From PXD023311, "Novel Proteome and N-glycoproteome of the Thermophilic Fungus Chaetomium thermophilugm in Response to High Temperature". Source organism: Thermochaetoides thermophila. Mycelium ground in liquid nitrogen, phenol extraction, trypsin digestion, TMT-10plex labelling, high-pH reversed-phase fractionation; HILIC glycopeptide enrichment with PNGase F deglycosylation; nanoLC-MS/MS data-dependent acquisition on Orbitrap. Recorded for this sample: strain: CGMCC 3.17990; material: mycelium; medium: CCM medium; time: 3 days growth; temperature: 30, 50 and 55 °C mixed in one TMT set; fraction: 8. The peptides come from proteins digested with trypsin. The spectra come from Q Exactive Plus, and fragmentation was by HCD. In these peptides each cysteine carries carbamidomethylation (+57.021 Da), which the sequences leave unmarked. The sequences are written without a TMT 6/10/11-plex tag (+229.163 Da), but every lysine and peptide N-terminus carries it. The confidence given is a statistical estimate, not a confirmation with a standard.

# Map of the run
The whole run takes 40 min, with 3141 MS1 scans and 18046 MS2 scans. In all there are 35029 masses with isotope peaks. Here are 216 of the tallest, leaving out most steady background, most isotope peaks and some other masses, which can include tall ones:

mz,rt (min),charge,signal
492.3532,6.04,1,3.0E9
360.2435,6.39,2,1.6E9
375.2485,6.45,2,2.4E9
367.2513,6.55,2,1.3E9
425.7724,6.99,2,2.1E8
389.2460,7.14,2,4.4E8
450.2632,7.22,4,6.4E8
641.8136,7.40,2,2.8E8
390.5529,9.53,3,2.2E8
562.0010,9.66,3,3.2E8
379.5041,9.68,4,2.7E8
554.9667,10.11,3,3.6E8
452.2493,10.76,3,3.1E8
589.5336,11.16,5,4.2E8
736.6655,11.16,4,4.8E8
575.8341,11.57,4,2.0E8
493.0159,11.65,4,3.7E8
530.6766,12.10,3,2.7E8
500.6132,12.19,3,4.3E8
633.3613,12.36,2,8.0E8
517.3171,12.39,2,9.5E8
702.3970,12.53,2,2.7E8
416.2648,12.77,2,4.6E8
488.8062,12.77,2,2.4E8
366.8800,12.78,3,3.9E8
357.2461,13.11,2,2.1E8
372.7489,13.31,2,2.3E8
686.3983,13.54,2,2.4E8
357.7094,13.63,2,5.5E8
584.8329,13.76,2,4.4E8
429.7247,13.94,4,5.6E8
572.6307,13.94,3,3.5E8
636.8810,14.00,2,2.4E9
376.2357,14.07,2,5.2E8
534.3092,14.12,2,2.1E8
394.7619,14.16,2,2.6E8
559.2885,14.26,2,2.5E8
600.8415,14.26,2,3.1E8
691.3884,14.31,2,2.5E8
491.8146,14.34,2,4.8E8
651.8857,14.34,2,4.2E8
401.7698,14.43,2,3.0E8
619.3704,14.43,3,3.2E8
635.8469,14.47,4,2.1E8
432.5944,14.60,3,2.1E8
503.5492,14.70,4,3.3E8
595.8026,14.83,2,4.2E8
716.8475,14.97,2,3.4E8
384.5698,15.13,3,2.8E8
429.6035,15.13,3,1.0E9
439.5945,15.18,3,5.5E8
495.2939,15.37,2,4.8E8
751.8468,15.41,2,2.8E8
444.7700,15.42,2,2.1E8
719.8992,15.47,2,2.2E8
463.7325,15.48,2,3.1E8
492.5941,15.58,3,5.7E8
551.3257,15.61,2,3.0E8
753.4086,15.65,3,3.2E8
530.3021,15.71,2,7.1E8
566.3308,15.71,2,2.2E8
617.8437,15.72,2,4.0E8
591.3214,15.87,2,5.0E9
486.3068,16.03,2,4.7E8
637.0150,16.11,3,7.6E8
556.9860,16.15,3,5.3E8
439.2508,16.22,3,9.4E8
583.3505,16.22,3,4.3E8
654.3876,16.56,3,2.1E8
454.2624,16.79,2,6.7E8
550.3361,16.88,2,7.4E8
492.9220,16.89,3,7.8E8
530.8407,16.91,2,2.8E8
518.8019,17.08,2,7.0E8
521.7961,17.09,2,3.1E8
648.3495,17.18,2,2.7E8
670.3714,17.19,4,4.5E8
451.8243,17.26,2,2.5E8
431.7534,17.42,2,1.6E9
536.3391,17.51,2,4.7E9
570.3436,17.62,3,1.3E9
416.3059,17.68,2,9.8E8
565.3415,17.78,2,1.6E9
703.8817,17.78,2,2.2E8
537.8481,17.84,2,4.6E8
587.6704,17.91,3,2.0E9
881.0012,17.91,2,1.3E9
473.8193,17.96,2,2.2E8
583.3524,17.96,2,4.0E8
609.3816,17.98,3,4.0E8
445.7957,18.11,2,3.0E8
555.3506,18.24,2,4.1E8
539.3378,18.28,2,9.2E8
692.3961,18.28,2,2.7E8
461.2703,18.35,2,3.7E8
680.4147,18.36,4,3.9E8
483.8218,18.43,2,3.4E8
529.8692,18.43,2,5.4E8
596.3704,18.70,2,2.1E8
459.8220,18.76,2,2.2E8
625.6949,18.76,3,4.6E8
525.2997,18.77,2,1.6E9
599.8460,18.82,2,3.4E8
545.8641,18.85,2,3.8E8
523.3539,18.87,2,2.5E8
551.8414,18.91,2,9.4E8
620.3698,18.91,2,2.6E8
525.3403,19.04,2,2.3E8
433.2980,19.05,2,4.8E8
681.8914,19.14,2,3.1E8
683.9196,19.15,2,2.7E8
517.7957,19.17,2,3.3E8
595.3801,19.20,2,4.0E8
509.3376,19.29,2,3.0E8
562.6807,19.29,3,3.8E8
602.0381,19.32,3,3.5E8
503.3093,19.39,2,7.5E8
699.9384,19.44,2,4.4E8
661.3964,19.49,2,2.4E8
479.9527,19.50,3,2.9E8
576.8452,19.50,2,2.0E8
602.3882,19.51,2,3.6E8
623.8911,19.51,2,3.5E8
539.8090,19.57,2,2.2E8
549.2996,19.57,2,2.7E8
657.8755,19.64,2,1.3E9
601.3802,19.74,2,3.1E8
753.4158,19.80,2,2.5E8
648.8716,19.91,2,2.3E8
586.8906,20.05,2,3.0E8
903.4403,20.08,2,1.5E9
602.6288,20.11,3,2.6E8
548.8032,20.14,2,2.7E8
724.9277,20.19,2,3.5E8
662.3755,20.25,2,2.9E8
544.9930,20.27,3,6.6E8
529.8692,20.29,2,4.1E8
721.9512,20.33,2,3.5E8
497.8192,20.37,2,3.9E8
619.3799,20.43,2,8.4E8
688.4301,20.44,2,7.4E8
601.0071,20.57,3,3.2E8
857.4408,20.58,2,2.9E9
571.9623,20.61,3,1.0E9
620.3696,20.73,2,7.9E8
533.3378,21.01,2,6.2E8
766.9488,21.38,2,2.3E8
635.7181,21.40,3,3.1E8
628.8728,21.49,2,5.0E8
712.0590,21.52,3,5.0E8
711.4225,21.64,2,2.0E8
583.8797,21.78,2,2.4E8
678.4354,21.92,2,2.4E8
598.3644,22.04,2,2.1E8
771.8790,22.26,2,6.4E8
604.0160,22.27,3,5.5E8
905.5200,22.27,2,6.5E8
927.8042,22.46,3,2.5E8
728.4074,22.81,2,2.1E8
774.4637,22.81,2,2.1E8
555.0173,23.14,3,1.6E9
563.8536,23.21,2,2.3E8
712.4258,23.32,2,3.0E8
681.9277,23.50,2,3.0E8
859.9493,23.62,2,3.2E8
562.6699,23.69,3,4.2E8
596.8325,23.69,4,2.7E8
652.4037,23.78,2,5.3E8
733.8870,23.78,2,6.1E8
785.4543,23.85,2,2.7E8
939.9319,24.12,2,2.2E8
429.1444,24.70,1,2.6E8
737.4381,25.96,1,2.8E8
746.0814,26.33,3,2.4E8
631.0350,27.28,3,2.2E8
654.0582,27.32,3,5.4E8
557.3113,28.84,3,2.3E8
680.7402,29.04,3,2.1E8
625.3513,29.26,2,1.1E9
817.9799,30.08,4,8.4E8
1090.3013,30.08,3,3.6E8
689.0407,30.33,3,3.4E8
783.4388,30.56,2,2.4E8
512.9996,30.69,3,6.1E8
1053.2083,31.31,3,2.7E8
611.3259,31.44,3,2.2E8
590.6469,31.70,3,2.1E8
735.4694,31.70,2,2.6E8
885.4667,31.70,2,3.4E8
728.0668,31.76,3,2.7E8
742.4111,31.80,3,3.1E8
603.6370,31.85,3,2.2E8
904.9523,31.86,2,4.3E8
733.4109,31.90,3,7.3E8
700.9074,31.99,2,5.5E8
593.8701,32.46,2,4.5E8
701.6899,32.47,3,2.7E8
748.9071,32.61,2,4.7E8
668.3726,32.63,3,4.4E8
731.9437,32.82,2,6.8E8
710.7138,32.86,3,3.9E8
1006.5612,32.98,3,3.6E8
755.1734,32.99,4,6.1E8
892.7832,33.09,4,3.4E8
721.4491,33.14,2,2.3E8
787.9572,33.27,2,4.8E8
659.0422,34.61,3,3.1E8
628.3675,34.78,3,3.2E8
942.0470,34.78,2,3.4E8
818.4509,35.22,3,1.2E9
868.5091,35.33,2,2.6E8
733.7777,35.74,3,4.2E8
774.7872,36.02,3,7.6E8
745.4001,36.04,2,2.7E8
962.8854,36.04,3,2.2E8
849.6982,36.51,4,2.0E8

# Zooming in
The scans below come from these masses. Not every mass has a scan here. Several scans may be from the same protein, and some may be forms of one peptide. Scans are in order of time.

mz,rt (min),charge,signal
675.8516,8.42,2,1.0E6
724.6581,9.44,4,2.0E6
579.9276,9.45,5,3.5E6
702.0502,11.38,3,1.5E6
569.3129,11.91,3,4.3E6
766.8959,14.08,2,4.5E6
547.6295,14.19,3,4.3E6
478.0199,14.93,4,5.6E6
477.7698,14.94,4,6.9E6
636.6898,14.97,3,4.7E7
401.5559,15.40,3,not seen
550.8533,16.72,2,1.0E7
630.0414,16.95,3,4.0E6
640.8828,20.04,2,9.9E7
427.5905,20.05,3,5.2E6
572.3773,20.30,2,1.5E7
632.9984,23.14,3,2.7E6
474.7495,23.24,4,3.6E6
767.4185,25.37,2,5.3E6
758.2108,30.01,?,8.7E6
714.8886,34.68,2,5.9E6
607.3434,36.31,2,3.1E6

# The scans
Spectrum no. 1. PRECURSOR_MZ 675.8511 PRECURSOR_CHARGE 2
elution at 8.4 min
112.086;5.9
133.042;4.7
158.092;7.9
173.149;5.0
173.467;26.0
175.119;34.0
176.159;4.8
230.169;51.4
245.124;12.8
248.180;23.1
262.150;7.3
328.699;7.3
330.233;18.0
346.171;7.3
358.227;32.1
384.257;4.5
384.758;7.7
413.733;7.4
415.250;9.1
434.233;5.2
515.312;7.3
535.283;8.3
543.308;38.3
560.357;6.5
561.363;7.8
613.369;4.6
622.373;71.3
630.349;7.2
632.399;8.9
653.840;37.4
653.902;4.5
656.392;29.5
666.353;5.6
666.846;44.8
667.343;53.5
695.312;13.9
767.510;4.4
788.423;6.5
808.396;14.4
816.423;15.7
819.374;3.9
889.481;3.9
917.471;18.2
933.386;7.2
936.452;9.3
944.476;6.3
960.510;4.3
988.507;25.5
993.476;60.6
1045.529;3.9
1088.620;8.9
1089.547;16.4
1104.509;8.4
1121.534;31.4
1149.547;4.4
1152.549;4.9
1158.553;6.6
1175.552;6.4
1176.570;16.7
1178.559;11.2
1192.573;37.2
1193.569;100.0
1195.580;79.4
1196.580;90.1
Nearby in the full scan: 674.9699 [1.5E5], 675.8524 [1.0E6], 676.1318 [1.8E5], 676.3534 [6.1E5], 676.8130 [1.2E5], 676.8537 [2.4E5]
Matched peaks: y1 +R = 175.119 | y2 +S = 262.150 | y4 +AT = 434.233 | y5 +T = 535.283 | y6 +C = 695.312 | y7 +I = 808.396 | y8 +Q = 936.452 | y9 +G = 993.476 | b1 +Q = 358.227 | b2 +G = 415.250 | b3 +Q = 543.308 | b4 +I = 656.392 | b5 +C = 816.423 | b6 +T = 917.471 | b7 +A = 988.507 | b8 +T = 1089.547 | y1-NH3 = 158.092 | y2-NH3 = 245.124 | y3-NH3 = 346.171 | a1 = 330.233 | a3 = 515.312 | a5 = 788.423 | a7 = 960.510 | precursor-H2O++ = 666.846 | precursor-NH3++ = 667.343 | immonium R-NH3 = 112.086 | immonium C(cam) = 133.042 | tag ion = 230.169
Best match: QGQICTATSR
Confidence: very strong
Source protein: aldehyde dehydrogenase (NAD(+)) (CTHT_0024230, G0S5B6, Chaetomium thermophilum)

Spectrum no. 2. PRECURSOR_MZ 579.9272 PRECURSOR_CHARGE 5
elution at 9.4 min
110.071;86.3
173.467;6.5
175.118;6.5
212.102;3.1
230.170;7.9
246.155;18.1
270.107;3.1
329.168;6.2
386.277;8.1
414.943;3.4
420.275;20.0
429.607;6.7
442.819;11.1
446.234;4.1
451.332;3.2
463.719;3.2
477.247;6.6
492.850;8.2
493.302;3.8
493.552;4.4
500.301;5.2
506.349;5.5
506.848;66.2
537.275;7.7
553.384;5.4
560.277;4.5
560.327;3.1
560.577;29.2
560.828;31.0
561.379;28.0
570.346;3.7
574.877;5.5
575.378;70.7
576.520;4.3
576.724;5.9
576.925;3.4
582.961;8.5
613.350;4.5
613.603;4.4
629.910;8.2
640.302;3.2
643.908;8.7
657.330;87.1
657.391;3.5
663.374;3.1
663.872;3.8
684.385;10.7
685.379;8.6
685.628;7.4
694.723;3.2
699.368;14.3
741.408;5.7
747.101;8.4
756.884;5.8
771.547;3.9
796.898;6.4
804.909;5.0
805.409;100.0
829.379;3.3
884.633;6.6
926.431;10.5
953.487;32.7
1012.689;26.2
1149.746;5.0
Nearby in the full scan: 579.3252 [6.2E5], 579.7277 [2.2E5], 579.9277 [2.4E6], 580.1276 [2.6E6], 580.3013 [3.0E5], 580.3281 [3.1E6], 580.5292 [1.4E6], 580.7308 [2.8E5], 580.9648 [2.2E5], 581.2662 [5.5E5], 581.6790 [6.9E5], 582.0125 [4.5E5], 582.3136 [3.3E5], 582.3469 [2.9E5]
Matched peaks: y1 +R = 175.118 | y2 +A = 246.155 | y4 +AE = 446.234 | y5 +N = 560.277 | y6 +P = 657.330 | y6++ = 329.168 | y8 +GD = 829.379 | y9 +P = 926.431 | y9++ = 463.719 | y11++ +KN = 699.368 | y12++ +D = 756.884 | y13++ +P = 805.409 | y13+++ = 537.275 | y14+++ +H = 582.961 | b3 +KLA = 771.547 | b3++ = 386.277 | b4 +I = 884.633 | b4++ = 442.819 | b5 +Q = 1012.689 | b5++ = 506.848 | b6 +H = 1149.746 | b6++ = 575.378 | b7++ +H = 643.908 | b7+++ = 429.607 | b9+++ +PD = 500.301 | b14+++ = 747.101 | y6-NH3 = 640.302 | y13-NH3++ = 796.898 | precursor-NH3^5 = 576.520 | int(NP) = 212.102 | int(PGD) = 270.107 | int(PDK) = 570.346 | int(PDKN) = 684.385 | immonium H = 110.071 | tag ion = 230.170 | precursor-NH3^5 iso1 = 576.724 | precursor-NH3^5 iso2 = 576.925
Best match: KLAIQHHPDKNPGDPNAEAR
Confidence: very strong
Source protein: J domain-containing protein (CTHT_0070140, G0SHI5, Chaetomium thermophilum)

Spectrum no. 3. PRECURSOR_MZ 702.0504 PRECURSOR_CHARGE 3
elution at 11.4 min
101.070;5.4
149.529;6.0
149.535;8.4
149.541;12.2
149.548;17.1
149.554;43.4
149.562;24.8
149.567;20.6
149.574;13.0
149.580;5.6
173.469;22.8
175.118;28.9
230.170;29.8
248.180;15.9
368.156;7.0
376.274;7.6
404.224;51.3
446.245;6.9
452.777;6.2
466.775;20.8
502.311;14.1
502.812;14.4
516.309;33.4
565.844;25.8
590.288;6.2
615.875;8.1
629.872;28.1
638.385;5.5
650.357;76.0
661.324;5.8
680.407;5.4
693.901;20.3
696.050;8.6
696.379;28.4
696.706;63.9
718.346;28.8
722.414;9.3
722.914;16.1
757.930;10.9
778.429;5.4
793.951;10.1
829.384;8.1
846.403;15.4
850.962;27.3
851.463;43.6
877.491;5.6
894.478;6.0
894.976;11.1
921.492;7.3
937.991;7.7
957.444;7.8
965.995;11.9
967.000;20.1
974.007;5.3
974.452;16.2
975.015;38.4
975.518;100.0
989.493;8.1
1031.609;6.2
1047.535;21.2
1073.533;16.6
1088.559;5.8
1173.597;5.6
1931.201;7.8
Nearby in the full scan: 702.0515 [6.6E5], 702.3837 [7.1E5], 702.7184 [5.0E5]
Matched peaks: y1 +R = 175.118 | y4 +SAA = 404.224 | y6 +AD = 590.288 | y7 +A = 661.324 | y8 +G = 718.346 | y9 +Q = 846.403 | y11 +VQ = 1073.533 | b2 +SE = 446.245 | b4++ +KE = 466.775 | b5 +V = 1031.609 | b5++ = 516.309 | b6++ +V = 565.844 | b7++ +Q = 629.872 | b8++ +Q = 693.901 | b9++ +G = 722.414 | b10++ +A = 757.930 | b12++ +AD = 850.962 | b13++ +S = 894.478 | y9-NH3 = 829.384 | y10-NH3 = 957.444 | b14-NH3++ = 921.492 | precursor-H2O+++ = 696.050 | precursor-NH3+++ = 696.379 | immonium Q = 101.070 | tag ion = 230.170 | b9++ iso1 = 722.914 | b12++ iso1 = 851.463 | b13++ iso1 = 894.976
Best match: SEKEVVQQGAADSAAR
Confidence: very strong
Source protein: Oligopeptide transporter protein (CTHT_0074600, G0SI59, Chaetomium thermophilum)

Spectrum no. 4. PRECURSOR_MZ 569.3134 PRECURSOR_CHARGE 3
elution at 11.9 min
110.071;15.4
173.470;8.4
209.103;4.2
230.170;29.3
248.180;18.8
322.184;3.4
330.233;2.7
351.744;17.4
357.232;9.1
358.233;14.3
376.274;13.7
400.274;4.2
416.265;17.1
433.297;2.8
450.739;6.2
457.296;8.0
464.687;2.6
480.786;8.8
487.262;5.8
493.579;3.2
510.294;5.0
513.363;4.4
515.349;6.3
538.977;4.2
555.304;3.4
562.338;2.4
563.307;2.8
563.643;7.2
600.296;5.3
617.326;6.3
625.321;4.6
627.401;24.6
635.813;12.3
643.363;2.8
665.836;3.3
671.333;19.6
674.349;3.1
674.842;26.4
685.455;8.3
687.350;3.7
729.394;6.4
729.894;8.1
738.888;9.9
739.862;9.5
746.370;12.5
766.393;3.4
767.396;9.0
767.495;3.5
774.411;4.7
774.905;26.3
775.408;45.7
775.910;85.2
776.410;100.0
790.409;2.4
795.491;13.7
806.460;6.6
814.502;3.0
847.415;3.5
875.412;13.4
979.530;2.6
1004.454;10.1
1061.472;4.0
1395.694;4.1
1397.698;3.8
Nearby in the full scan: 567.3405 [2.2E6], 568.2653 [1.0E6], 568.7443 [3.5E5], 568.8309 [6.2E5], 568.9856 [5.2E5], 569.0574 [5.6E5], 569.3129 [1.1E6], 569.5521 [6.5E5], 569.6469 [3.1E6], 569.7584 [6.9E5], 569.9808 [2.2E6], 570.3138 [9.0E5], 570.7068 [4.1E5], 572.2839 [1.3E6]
Matched peaks: y1 +K = 376.274 | y4++ +GLR = 351.744 | y5++ +E = 416.265 | y6++ +E = 480.786 | y8++ +CE = 625.321 | b2 +QV = 457.296 | b3 +C = 617.326 | b4 +E = 746.370 | b5 +E = 875.412 | b6 +E = 1004.454 | b7 +G = 1061.472 | b9++ +LR = 665.836 | y2-NH3 = 515.349 | y4-NH3 = 685.455 | y5-NH3 = 814.502 | b3-NH3 = 600.296 | a1 = 330.233 | a5 = 847.415 | precursor-H2O+++ = 563.307 | precursor-NH3+++ = 563.643 | tag ion = 230.170
Best match: QVCEEEGLRK
Confidence: very strong
Source protein: Monooxygenase-like protein (CTHT_0060950, G0SF64, Chaetomium thermophilum)

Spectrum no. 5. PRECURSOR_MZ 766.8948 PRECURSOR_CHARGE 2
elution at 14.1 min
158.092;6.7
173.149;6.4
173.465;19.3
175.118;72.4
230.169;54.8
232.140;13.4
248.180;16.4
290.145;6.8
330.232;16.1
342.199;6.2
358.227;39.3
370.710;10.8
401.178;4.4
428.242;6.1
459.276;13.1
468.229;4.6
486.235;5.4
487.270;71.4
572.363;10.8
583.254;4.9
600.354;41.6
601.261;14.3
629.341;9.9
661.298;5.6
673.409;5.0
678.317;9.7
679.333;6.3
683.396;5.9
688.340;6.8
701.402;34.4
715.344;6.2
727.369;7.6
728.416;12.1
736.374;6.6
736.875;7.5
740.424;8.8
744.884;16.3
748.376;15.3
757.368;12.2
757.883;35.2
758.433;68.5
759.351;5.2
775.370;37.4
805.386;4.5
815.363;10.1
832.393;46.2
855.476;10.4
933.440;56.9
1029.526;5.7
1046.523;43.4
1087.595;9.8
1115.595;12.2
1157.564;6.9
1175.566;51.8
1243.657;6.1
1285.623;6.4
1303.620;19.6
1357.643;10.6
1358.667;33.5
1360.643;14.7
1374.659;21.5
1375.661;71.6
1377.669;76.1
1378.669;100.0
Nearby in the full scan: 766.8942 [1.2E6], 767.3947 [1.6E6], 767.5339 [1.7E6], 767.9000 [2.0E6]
Matched peaks: y1 +R = 175.118 | y2 +D = 290.145 | y5 +PYQ = 678.317 | y6 +P = 775.370 | y7 +G = 832.393 | y8 +T = 933.440 | y9 +I = 1046.523 | y10 +E = 1175.566 | b1 +Q = 358.227 | b2 +E = 487.270 | b3 +I = 600.354 | b4 +T = 701.402 | b6 +GP = 855.476 | b8 +PY = 1115.595 | b9 +Q = 1243.657 | b10 +D = 1358.667 | y1-NH3 = 158.092 | y3-NH3 = 401.178 | y5-NH3 = 661.298 | y7-NH3 = 815.363 | y10-H2O = 1157.564 | b4-H2O = 683.396 | a1 = 330.232 | a2 = 459.276 | a3 = 572.363 | a4 = 673.409 | a8 = 1087.595 | int(PPYQ) = 486.235 | int(PPYQD) = 601.261 | tag ion = 230.169
Best match: QEITGPPYQDR
Confidence: very strong
Source protein: Nuclear localization protein (CTHT_0060030, G0SEX4, Chaetomium thermophilum)

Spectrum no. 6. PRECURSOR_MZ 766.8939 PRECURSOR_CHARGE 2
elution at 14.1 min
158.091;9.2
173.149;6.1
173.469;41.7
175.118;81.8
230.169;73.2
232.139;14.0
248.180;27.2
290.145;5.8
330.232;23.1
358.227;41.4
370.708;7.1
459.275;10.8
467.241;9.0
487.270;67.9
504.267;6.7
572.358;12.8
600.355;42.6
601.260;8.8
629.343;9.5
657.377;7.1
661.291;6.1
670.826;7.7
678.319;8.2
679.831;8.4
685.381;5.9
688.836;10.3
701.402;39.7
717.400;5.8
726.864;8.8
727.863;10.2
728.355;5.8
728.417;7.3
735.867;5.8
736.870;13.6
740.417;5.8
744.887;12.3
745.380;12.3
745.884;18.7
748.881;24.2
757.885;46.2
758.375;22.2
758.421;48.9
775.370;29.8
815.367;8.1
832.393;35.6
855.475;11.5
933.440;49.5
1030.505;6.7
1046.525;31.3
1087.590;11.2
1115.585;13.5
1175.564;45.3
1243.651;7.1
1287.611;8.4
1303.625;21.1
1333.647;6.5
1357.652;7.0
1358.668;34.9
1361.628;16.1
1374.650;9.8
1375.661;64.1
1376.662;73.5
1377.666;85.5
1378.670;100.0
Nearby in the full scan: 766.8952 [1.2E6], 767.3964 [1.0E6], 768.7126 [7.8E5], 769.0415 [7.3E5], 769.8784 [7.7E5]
Same precursor as scan 5 and at about the same time. The peaks in common include that scan's y1, y2, y5, y6, y7, y8, y9 and y10.
Matched peaks: y1 +R = 175.118 | y2 +D = 290.145 | y5 +PYQ = 678.319 | y6 +P = 775.370 | y7 +G = 832.393 | y8 +T = 933.440 | y9 +I = 1046.525 | y10 +E = 1175.564 | b1 +Q = 358.227 | b2 +E = 487.270 | b3 +I = 600.355 | b4 +T = 701.402 | b5 +G = 758.421 | b6 +P = 855.475 | b8 +PY = 1115.585 | b9 +Q = 1243.651 | b10 +D = 1358.668 | y1-NH3 = 158.091 | y5-NH3 = 661.291 | y7-NH3 = 815.367 | b5-H2O = 740.417 | a1 = 330.232 | a2 = 459.275 | a3 = 572.358 | a8 = 1087.590 | precursor-H2O++ = 757.885 | int(PPYQD) = 601.260 | tag ion = 230.169
Best match: QEITGPPYQDR
Confidence: very strong
Source protein: Nuclear localization protein (CTHT_0060030, G0SEX4, Chaetomium thermophilum)

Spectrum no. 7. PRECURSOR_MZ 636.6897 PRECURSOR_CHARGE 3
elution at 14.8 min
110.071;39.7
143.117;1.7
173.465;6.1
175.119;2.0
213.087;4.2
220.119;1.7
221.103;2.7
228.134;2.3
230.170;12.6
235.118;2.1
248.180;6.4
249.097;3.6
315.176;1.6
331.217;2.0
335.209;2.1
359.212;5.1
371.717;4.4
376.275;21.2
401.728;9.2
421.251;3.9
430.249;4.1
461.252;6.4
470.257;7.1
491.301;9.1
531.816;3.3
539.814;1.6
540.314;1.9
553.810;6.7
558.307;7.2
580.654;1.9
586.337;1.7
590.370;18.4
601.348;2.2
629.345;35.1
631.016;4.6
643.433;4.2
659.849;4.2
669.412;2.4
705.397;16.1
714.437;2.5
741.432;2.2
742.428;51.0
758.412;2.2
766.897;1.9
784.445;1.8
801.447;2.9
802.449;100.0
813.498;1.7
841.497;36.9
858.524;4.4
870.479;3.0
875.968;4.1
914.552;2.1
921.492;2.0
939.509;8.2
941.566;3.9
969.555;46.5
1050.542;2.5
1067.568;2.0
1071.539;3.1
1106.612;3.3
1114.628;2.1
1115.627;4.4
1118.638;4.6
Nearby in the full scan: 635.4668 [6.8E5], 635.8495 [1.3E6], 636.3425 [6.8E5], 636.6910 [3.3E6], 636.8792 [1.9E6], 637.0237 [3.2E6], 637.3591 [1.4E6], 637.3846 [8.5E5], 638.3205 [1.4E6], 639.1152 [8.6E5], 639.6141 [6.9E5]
Matched peaks: y1 +K = 376.275 | y2 +D = 491.301 | y3 +V = 590.370 | y4 +D = 705.397 | y5 +P = 802.449 | y5++ = 401.728 | y6 +H = 939.509 | y6++ = 470.257 | y7 +Q = 1067.568 | b1 +E = 359.212 | b2 +A = 430.249 | b4 +GA = 558.307 | b5 +A = 629.345 | b6 +L = 742.428 | b7 +V = 841.497 | b8 +Q = 969.555 | b9 +H = 1106.612 | b9++ = 553.810 | b11++ +PD = 659.849 | b13++ +VD = 766.897 | y5-H2O = 784.445 | y6-H2O = 921.492 | y6-H2O++ = 461.252 | y7-NH3 = 1050.542 | a1 = 331.217 | a5 = 601.348 | a6 = 714.437 | a7 = 813.498 | a8 = 941.566 | precursor-NH3+++ = 631.016 | int(PD) = 213.087 | int(VQ) = 228.134 | int(HP) = 235.118 | immonium H = 110.071 | tag ion = 230.170
Best match: EAGAALVQHPDVDK
Confidence: very strong
Source protein: aldehyde dehydrogenase (NAD(+)) (CTHT_0024230, G0S5B6, Chaetomium thermophilum)

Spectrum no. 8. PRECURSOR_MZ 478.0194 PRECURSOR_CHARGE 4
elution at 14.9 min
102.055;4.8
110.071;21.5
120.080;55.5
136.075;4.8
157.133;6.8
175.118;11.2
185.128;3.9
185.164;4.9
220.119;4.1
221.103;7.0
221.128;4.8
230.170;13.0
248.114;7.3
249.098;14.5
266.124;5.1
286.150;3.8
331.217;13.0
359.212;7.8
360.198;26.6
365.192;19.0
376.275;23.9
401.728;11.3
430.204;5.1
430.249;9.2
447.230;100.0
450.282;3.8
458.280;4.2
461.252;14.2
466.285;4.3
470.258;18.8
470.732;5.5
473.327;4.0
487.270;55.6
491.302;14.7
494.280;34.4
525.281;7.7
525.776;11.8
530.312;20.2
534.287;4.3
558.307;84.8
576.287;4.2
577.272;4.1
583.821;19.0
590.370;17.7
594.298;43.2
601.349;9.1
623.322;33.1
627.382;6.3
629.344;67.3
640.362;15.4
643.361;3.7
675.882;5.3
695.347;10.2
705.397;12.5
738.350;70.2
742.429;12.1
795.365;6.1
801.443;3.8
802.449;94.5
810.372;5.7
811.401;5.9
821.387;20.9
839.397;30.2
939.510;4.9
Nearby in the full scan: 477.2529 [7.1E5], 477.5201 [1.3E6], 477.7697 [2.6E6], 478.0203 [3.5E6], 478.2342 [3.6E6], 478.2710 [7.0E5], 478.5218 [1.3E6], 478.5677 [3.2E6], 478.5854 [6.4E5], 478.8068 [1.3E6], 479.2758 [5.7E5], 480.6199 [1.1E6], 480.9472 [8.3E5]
Matched peaks: y1 +K = 376.275 | y2 +D = 491.302 | y3 +V = 590.370 | y4 +D = 705.397 | y5 +P = 802.449 | y5++ = 401.728 | y6 +H = 939.510 | y6++ = 470.258 | y7++ +Q = 534.287 | y8++ +V = 583.821 | y9++ +L = 640.362 | y10++ +A = 675.882 | b1 +E = 359.212 | b2 +A = 430.249 | b3 +G = 487.270 | b4 +A = 558.307 | b5 +A = 629.344 | b6 +L = 742.429 | y6-H2O++ = 461.252 | y7-H2O++ = 525.281 | y7-NH3++ = 525.776 | a1 = 331.217 | a4 = 530.312 | a5 = 601.349 | int(AL-CO) = 157.133 | int(AL) = 185.128 | int(QH) = 266.124 | int(VQH) = 365.192 | immonium E = 102.055 | immonium H = 110.071 | tag ion = 230.170
Best match: EAGAALVQHPDVDK picked at isotope +1
Confidence: very strong
Source protein: aldehyde dehydrogenase (NAD(+)) (CTHT_0024230, G0S5B6, Chaetomium thermophilum)

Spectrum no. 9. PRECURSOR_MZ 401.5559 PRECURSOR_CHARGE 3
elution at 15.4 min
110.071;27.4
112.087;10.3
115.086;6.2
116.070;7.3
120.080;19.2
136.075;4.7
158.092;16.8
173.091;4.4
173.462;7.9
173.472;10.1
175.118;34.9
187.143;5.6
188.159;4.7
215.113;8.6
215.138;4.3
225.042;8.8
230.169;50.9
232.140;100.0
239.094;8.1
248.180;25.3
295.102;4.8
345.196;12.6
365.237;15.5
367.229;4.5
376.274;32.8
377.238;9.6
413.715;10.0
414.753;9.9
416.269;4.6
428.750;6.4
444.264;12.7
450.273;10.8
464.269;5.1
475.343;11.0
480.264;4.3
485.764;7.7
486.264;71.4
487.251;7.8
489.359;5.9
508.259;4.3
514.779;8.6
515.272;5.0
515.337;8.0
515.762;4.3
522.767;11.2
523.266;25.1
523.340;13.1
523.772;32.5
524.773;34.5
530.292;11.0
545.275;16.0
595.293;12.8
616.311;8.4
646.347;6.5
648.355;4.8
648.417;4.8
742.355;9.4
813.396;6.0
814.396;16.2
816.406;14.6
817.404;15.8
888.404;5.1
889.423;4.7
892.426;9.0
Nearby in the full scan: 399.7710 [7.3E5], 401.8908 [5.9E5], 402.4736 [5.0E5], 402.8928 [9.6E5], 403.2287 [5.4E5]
Matched peaks: none
Best match: no confident match

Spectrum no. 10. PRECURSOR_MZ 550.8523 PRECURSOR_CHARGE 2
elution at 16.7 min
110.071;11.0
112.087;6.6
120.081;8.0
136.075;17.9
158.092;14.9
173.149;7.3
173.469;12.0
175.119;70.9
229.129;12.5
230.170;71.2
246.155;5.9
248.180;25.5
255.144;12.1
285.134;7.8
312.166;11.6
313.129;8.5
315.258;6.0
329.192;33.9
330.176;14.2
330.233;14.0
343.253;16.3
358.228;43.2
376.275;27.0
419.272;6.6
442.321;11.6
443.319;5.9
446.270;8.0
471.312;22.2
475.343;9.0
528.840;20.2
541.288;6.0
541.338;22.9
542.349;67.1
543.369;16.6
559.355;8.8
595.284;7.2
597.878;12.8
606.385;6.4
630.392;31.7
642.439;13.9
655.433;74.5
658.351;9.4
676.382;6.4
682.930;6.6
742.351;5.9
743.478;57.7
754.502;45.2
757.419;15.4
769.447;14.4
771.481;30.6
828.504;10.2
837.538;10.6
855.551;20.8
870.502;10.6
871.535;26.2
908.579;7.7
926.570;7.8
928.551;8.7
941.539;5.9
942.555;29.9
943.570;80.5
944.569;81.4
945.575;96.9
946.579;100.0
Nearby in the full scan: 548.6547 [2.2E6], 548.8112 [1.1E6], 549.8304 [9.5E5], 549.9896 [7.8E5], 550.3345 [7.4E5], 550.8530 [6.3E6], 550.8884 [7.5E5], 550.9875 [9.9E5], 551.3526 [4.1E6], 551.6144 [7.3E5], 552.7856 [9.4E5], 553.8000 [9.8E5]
Matched peaks: y1 +R = 175.119 | y2 +A = 246.155 | y4 +VT = 446.270 | y5 +I = 559.355 | y6 +A = 630.392 | y7 +I = 743.478 | b1 +Q = 358.228 | b2 +I = 471.312 | b3 +A = 542.349 | b4 +I = 655.433 | b5 +V = 754.502 | b6 +T = 855.551 | y1-NH3 = 158.092 | y2-NH3 = 229.129 | y3-H2O = 329.192 | y3-NH3 = 330.176 | b6-H2O = 837.538 | b7-H2O = 908.579 | a1 = 330.233 | a2 = 443.319 | immonium R-NH3 = 112.087 | tag ion = 230.170
Best match: QIAIVTAR
Confidence: very strong
Source protein: Nuclear localization protein (CTHT_0060030, G0SEX4, Chaetomium thermophilum)
Probable second peptide in the scan: LVTVEGPR (2+, m/z 550.34): b2 = 442.321 | b3 = 543.369 | b4 = 642.439 | y6 = 658.351 | y7 = 757.419 | b5 = 771.481 | b6 = 828.504

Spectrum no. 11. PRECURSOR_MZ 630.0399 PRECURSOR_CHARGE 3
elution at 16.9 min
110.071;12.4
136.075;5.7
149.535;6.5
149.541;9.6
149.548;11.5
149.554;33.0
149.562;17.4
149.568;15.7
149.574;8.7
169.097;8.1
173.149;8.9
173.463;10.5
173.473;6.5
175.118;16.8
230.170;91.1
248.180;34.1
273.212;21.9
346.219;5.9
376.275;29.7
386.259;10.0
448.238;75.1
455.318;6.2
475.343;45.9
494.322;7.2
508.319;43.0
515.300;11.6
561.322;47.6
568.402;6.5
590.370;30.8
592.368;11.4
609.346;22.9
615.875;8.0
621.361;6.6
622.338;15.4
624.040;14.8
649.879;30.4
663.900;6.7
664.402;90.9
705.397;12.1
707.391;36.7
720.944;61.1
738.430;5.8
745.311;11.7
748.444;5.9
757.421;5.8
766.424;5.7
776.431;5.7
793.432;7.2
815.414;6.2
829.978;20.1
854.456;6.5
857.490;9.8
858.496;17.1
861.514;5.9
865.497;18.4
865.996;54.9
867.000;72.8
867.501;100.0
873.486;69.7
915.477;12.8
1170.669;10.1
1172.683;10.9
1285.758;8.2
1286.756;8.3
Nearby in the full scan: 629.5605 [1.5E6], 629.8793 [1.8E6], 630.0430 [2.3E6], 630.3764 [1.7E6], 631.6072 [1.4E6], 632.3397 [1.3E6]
Matched peaks: y1 +K = 376.275 | y2 +V = 475.343 | y3 +D = 590.370 | y4 +D = 705.397 | y5 +A = 776.431 | y6 +P = 873.486 | y7++ +K = 615.875 | y8++ +P = 664.402 | y9++ +L = 720.944 | b1 +W(+31.99) = 448.238 | b2 +L = 561.322 | b4++ +PK = 508.319 | b6++ +PA = 592.368 | b7++ +D = 649.879 | b8++ +D = 707.391 | precursor-H2O+++ = 624.040 | int(PA) = 169.097 | int(PK) = 455.318 | int(LPK) = 568.402 | int(PKPAD) = 738.430 | tag ion = 230.170
Best match: W(+31.99)LPKPADDVK
Confidence: strong
Source protein: NADH-cytochrome b5 reductase (CTHT_0022690, G0S4G1, Chaetomium thermophilum)

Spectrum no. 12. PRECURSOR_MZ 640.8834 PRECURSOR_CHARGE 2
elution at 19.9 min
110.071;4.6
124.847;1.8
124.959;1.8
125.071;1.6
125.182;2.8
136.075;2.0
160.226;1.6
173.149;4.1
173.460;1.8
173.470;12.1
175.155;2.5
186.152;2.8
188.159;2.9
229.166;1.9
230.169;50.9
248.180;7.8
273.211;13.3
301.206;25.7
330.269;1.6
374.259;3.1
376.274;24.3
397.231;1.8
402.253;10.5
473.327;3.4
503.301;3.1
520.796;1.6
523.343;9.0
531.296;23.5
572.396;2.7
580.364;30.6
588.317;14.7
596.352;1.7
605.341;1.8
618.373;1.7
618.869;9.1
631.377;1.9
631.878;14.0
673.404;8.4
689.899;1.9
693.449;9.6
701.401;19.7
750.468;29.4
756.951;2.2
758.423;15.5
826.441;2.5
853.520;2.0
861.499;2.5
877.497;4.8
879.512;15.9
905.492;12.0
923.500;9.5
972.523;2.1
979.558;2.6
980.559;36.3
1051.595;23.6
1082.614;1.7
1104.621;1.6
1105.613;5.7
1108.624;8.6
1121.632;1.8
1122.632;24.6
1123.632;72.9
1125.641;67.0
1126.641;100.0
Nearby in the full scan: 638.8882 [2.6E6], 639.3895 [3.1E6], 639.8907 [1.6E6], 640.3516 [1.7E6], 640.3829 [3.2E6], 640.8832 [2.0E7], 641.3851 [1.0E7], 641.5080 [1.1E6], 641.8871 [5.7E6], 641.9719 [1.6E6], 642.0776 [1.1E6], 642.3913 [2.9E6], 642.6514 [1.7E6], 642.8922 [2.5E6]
Matched peaks: y1 +K = 376.274 | y2 +F = 523.343 | y3 +G = 580.364 | y4 +L = 693.449 | y5 +G = 750.468 | y6 +E = 879.512 | y7 +T = 980.559 | b1 +A = 301.206 | b2 +T = 402.253 | b3 +E = 531.296 | b4 +G = 588.317 | b5 +L = 701.401 | b6 +G = 758.423 | b7 +F = 905.492 | y6-H2O = 861.499 | a1 = 273.211 | a2 = 374.259 | a3 = 503.301 | a5 = 673.404 | a7 = 877.497 | precursor-H2O++ = 631.878 | tag ion = 230.169
Best match: ATEGLGFK
Confidence: very strong
Source protein: NADH-cytochrome b5 reductase (CTHT_0022690, G0S4G1, Chaetomium thermophilum)

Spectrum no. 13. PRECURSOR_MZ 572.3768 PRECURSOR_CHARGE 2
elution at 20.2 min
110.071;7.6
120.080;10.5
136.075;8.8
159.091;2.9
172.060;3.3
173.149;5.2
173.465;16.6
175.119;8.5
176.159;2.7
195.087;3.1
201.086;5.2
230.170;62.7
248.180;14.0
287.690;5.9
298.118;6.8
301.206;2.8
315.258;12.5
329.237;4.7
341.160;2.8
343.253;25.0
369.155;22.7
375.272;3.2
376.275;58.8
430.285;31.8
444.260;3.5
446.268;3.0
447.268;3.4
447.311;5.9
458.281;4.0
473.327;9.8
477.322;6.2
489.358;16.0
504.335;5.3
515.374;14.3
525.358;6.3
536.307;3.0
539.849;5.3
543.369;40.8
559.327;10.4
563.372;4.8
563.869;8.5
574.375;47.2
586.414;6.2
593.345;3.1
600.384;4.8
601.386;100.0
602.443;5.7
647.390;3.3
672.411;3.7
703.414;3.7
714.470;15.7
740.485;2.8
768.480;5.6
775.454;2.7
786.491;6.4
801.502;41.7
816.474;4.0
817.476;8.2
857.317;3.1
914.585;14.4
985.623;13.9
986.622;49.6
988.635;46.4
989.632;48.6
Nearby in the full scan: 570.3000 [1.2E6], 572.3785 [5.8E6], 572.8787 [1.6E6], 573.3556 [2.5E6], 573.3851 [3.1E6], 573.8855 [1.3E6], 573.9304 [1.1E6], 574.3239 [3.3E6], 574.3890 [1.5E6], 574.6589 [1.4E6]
Matched peaks: y1 +K = 376.275 | y3 +AG = 504.335 | y4 +P = 601.386 | y5 +L = 714.470 | y6 +S = 801.502 | b1 +L = 343.253 | b2 +S = 430.285 | b3 +L = 543.369 | b6 +PAG = 768.480 | b3-H2O = 525.358 | a1 = 315.258 | a3 = 515.374 | a6 = 740.485 | precursor-H2O++ = 563.372 | precursor-NH3++ = 563.869 | tag ion = 230.170
Best match: LSLPAGK
Confidence: weak
Runners-up: SLLPAGK - very weak

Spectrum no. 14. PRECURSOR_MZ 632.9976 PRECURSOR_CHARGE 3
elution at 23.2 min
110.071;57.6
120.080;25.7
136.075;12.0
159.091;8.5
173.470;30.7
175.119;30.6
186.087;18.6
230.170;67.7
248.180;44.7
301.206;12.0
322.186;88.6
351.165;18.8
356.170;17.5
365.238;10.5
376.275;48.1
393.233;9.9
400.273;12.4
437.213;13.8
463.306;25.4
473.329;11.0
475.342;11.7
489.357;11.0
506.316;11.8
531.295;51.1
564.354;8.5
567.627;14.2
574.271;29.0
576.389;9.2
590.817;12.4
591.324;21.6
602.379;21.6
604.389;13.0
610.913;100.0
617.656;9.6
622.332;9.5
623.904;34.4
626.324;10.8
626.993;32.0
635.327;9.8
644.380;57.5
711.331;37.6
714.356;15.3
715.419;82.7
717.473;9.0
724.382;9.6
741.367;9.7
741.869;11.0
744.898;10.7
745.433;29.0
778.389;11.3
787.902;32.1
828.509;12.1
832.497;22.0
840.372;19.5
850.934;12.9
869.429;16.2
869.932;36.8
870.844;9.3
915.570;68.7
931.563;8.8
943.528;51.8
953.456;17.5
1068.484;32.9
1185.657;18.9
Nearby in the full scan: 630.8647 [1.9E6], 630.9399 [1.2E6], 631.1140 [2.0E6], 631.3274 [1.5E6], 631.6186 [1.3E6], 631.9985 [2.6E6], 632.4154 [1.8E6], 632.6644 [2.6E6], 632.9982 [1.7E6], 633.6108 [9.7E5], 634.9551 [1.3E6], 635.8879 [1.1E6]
Matched peaks: y1 +R = 175.119 | y2 +F = 322.186 | y3 +D = 437.213 | y4 +H = 574.271 | y5 +H = 711.331 | y5++ = 356.170 | y6 +E = 840.372 | y7 +L = 953.456 | y8 +D = 1068.484 | b1 +A = 301.206 | b3 +TE = 531.295 | b4 +I = 644.380 | b5 +A = 715.419 | b7 +ID = 943.528 | b9 +LE = 1185.657 | b12++ +HHD = 787.902 | precursor-NH3+++ = 626.993 | immonium H = 110.071 | immonium F = 120.080 | tag ion = 230.170
Best match: ATEIAIDLEHHDFR picked at isotope +1
Confidence: very strong
Source protein: Exosome complex exonuclease rrp6-like protein (CTHT_0016380, G0S289, Chaetomium thermophilum)

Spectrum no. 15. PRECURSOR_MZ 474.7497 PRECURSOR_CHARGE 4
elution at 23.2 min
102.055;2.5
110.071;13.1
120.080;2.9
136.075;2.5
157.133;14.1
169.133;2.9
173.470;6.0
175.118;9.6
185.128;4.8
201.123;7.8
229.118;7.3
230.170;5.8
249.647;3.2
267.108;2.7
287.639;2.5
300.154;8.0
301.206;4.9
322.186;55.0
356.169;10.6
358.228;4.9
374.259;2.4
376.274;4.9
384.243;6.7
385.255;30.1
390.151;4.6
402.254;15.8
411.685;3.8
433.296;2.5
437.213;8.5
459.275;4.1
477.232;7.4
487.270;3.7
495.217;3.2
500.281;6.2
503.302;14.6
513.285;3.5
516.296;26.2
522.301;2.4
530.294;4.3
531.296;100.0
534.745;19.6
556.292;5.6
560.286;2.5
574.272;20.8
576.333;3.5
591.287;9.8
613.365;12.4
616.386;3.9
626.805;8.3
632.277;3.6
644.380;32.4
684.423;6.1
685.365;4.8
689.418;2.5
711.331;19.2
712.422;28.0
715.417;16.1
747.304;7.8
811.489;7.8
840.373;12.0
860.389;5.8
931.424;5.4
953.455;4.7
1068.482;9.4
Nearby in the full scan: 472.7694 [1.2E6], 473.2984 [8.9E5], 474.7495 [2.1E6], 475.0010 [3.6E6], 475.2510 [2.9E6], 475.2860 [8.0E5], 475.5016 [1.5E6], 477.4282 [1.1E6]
Matched peaks: y1 +R = 175.118 | y2 +F = 322.186 | y3 +D = 437.213 | y4 +H = 574.272 | y4++ = 287.639 | y5 +H = 711.331 | y5++ = 356.169 | y6 +E = 840.373 | y7 +L = 953.455 | y7++ = 477.232 | y8 +D = 1068.482 | y8++ = 534.745 | y9++ +I = 591.287 | y10++ +A = 626.805 | b1 +A = 301.206 | b2 +T = 402.254 | b3 +E = 531.296 | b4 +I = 644.380 | b5 +A = 715.417 | y6-H2O++ = 411.685 | b2-H2O = 384.243 | b3-H2O = 513.285 | a2 = 374.259 | a3 = 503.302 | a4 = 616.386 | int(IA-CO) = 157.133 | int(IA) = 185.128 | int(ID-CO) = 201.123 | int(ID) = 229.118 | int(EH) = 267.108 | int(AID) = 300.154 | int(HHD) = 390.151 | int(DLEH) = 495.217 | immonium E = 102.055 | immonium H = 110.071 | immonium F = 120.080 | tag ion = 230.170
Best match: ATEIAIDLEHHDFR
Confidence: very strong
Source protein: Exosome complex exonuclease rrp6-like protein (CTHT_0016380, G0S289, Chaetomium thermophilum)
Probable second peptide in the scan: QTGPVVLDPLR (3+, m/z 475.29): y3 = 385.255 | b2 = 459.275 | y4 = 500.281 | b3 = 516.296 | y5 = 613.365 | b5 = 712.422 | b6 = 811.489

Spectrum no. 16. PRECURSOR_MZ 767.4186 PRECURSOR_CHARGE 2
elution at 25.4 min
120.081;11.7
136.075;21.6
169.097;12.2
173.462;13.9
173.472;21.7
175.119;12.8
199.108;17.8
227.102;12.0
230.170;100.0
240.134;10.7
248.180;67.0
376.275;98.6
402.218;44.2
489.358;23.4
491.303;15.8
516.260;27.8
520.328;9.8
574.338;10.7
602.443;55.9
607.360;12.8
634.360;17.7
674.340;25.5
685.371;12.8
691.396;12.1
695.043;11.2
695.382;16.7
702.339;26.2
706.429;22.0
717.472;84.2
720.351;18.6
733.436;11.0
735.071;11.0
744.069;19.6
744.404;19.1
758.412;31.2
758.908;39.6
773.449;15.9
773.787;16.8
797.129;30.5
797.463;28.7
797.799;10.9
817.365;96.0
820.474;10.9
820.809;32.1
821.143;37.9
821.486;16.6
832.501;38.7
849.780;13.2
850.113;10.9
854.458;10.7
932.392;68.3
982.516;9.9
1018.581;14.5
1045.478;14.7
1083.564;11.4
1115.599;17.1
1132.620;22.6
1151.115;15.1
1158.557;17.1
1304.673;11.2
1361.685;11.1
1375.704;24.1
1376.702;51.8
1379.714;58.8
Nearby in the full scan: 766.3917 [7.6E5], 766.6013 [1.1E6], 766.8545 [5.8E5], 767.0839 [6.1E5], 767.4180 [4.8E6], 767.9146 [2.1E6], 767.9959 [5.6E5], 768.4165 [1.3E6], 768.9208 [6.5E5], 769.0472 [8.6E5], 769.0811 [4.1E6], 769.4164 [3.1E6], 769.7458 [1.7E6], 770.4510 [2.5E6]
Matched peaks: y1 +K = 376.275 | y2 +L = 489.358 | y3 +L = 602.443 | y4 +D = 717.472 | y5 +N(+0.98) = 832.501 | y6 +W = 1018.581 | y7 +N = 1132.620 | b2 +GD = 402.218 | b3 +N = 516.260 | b4 +W = 702.339 | b5 +N(+0.98) = 817.365 | b6 +D = 932.392 | b7 +L = 1045.478 | b8 +L = 1158.557 | y7-NH3 = 1115.599 | a4 = 674.340 | precursor-H2O++ = 758.412 | precursor-NH3++ = 758.908 | tag ion = 230.170
Best match: GDNWN(+0.98)DLLK
Confidence: very strong
Source protein: Eukaryotic translation initiation factor 4E-like protein (CTHT_0058450, G0SCU4, Chaetomium thermophilum)

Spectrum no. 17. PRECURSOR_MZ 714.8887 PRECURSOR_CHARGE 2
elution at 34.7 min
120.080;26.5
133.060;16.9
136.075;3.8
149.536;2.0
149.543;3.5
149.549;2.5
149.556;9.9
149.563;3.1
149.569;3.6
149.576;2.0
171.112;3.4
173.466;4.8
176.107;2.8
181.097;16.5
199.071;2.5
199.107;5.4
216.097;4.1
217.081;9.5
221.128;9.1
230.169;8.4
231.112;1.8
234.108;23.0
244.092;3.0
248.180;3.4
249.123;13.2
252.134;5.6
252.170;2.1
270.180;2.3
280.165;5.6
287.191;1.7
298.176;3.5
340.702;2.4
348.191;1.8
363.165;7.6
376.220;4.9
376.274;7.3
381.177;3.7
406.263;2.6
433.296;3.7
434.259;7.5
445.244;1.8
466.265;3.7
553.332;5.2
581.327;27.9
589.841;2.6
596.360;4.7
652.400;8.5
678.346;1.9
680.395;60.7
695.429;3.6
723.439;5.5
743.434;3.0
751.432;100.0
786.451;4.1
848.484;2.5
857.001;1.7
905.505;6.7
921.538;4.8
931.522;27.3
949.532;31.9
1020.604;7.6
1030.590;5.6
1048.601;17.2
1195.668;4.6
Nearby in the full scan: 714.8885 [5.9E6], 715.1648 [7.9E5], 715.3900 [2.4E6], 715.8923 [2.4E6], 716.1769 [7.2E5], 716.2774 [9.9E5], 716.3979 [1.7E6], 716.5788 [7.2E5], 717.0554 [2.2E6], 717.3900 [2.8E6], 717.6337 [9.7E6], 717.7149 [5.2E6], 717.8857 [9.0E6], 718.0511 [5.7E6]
Matched peaks: y1 +N = 133.060 | y2 +T = 234.108 | y3 +F = 381.177 | y6 +PTV = 678.346 | b1 +G = 287.191 | b2 +F = 434.259 | b3 +F = 581.327 | b4 +V = 680.395 | b5 +A = 751.432 | b6 +P = 848.484 | b7 +T = 949.532 | b8 +V = 1048.601 | b9 +F = 1195.668 | y2-H2O = 216.097 | y2-NH3 = 217.081 | y3-H2O = 363.165 | b7-H2O = 931.522 | b8-H2O = 1030.590 | a2 = 406.263 | a3 = 553.332 | a4 = 652.400 | a5 = 723.439 | a7 = 921.538 | a8 = 1020.604 | int(VA) = 171.112 | int(PT-H2O) = 181.097 | int(PT) = 199.107 | int(FT-CO) = 221.128 | int(FT-H2O) = 231.112 | int(FT) = 249.123 | int(PTV-H2O) = 280.165 | int(PTV) = 298.176 | int(TVF) = 348.191 | int(PTVF) = 445.244 | immonium F = 120.080 | tag ion = 230.169
Best match: GFFVAPTVFTN
Confidence: very strong
Source protein: aldehyde dehydrogenase (NAD(+)) (CTHT_0024230, G0S5B6, Chaetomium thermophilum)

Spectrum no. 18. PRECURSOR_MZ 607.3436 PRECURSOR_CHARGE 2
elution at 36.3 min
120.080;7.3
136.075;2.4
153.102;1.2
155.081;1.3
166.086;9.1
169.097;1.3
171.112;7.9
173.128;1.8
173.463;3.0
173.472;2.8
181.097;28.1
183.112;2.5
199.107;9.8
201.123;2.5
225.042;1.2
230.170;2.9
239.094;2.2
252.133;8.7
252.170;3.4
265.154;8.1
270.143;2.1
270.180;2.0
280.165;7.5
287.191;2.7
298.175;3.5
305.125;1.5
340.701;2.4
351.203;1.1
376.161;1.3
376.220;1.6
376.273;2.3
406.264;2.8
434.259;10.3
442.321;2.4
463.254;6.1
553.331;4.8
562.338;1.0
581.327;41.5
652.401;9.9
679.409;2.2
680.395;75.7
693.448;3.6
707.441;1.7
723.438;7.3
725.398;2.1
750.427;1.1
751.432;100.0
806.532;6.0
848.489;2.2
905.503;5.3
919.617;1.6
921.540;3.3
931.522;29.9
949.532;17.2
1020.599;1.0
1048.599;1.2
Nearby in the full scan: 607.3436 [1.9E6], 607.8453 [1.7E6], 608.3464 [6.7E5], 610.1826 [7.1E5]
Against scan 17, the neutral mass is about 215.09 Da lighter. Recurring here: that scan's b1, b2, b3, b4, b5, b6, b7 and b8. Shifted by that mass: scan 17's y3 to 166.086 (y1 here), y6 to 463.254 (y4 here).
Matched peaks: y1 +F = 166.086 | y2 +V = 265.154 | y4 +PT = 463.254 | b1 +G = 287.191 | b2 +F = 434.259 | b3 +F = 581.327 | b4 +V = 680.395 | b5 +A = 751.432 | b6 +P = 848.489 | b7 +T = 949.532 | b8 +V = 1048.599 | b7-H2O = 931.522 | a2 = 406.264 | a3 = 553.331 | a4 = 652.401 | a5 = 723.438 | a7 = 921.540 | a8 = 1020.599 | int(AP) = 169.097 | int(VA) = 171.112 | int(TV-CO) = 173.128 | int(PT-H2O) = 181.097 | int(TV-H2O) = 183.112 | int(PT) = 199.107 | int(TV) = 201.123 | int(APT-H2O) = 252.133 | int(APT) = 270.143 | int(PTV-H2O) = 280.165 | int(PTV) = 298.175 | immonium F = 120.080 | tag ion = 230.170
Best match: GFFVAPTVF
Confidence: very strong
Source protein: aldehyde dehydrogenase (NAD(+)) (CTHT_0024230, G0S5B6, Chaetomium thermophilum)

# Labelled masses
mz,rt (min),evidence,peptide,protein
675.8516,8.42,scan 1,QGQICTATSR,aldehyde dehydrogenase (NAD(+)) (G0S5B6)
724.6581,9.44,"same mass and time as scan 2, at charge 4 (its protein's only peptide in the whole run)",KLAIQHHPDKNPGDPNAEAR,J domain-containing protein (G0SHI5) (rests on one peptide)
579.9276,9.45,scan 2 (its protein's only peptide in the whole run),KLAIQHHPDKNPGDPNAEAR,J domain-containing protein (G0SHI5) (rests on one peptide)
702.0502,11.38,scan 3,SEKEVVQQGAADSAAR,Oligopeptide transporter protein (G0SI59)
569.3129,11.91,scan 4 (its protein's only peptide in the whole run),QVCEEEGLRK,Monooxygenase-like protein (G0SF64) (rests on one peptide)
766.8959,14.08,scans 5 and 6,QEITGPPYQDR,Nuclear localization protein (G0SEX4)
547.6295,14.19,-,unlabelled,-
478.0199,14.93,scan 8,EAGAALVQHPDVDK picked at isotope +1,aldehyde dehydrogenase (NAD(+)) (G0S5B6)
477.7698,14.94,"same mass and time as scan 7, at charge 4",EAGAALVQHPDVDK,aldehyde dehydrogenase (NAD(+)) (G0S5B6)
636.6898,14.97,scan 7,EAGAALVQHPDVDK,aldehyde dehydrogenase (NAD(+)) (G0S5B6)
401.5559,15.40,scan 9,unlabelled,-
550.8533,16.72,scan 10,QIAIVTAR,Nuclear localization protein (G0SEX4)
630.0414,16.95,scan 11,W(+31.99)LPKPADDVK,NADH-cytochrome b5 reductase (G0S4G1)
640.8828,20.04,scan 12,ATEGLGFK,NADH-cytochrome b5 reductase (G0S4G1)
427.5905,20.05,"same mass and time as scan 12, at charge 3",ATEGLGFK,NADH-cytochrome b5 reductase (G0S4G1)
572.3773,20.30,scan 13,LSLPAGK (uncertain),-
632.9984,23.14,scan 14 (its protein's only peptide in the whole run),ATEIAIDLEHHDFR picked at isotope +1,Exosome complex exonuclease rrp6-like protein (G0S289) (rests on one peptide)
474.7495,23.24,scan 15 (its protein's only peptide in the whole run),ATEIAIDLEHHDFR,Exosome complex exonuclease rrp6-like protein (G0S289) (rests on one peptide)
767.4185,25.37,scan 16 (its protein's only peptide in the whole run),GDNWN(+0.98)DLLK,Eukaryotic translation initiation factor 4E-like protein (G0SCU4) (rests on one peptide)
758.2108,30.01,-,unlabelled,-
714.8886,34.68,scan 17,GFFVAPTVFTN,aldehyde dehydrogenase (NAD(+)) (G0S5B6)
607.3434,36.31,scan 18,GFFVAPTVF,aldehyde dehydrogenase (NAD(+)) (G0S5B6)

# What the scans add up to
- Scans 1, 7, 8, 17 and 18: 4 peptides of aldehyde dehydrogenase (NAD(+)) (CTHT_0024230, G0S5B6, Chaetomium thermophilum). These scans cover residues 225-238, 295-304 and 378-388 of its 497 residues.
- Scans 5, 6 and 10: 2 peptides of Nuclear localization protein (CTHT_0060030, G0SEX4, Chaetomium thermophilum). These scans cover residues 237-244 and 365-375 of its 714 residues.
- Scans 11 and 12: 2 peptides of NADH-cytochrome b5 reductase (CTHT_0022690, G0S4G1, Chaetomium thermophilum). These scans cover residues 263-272 and 288-295 of its 310 residues.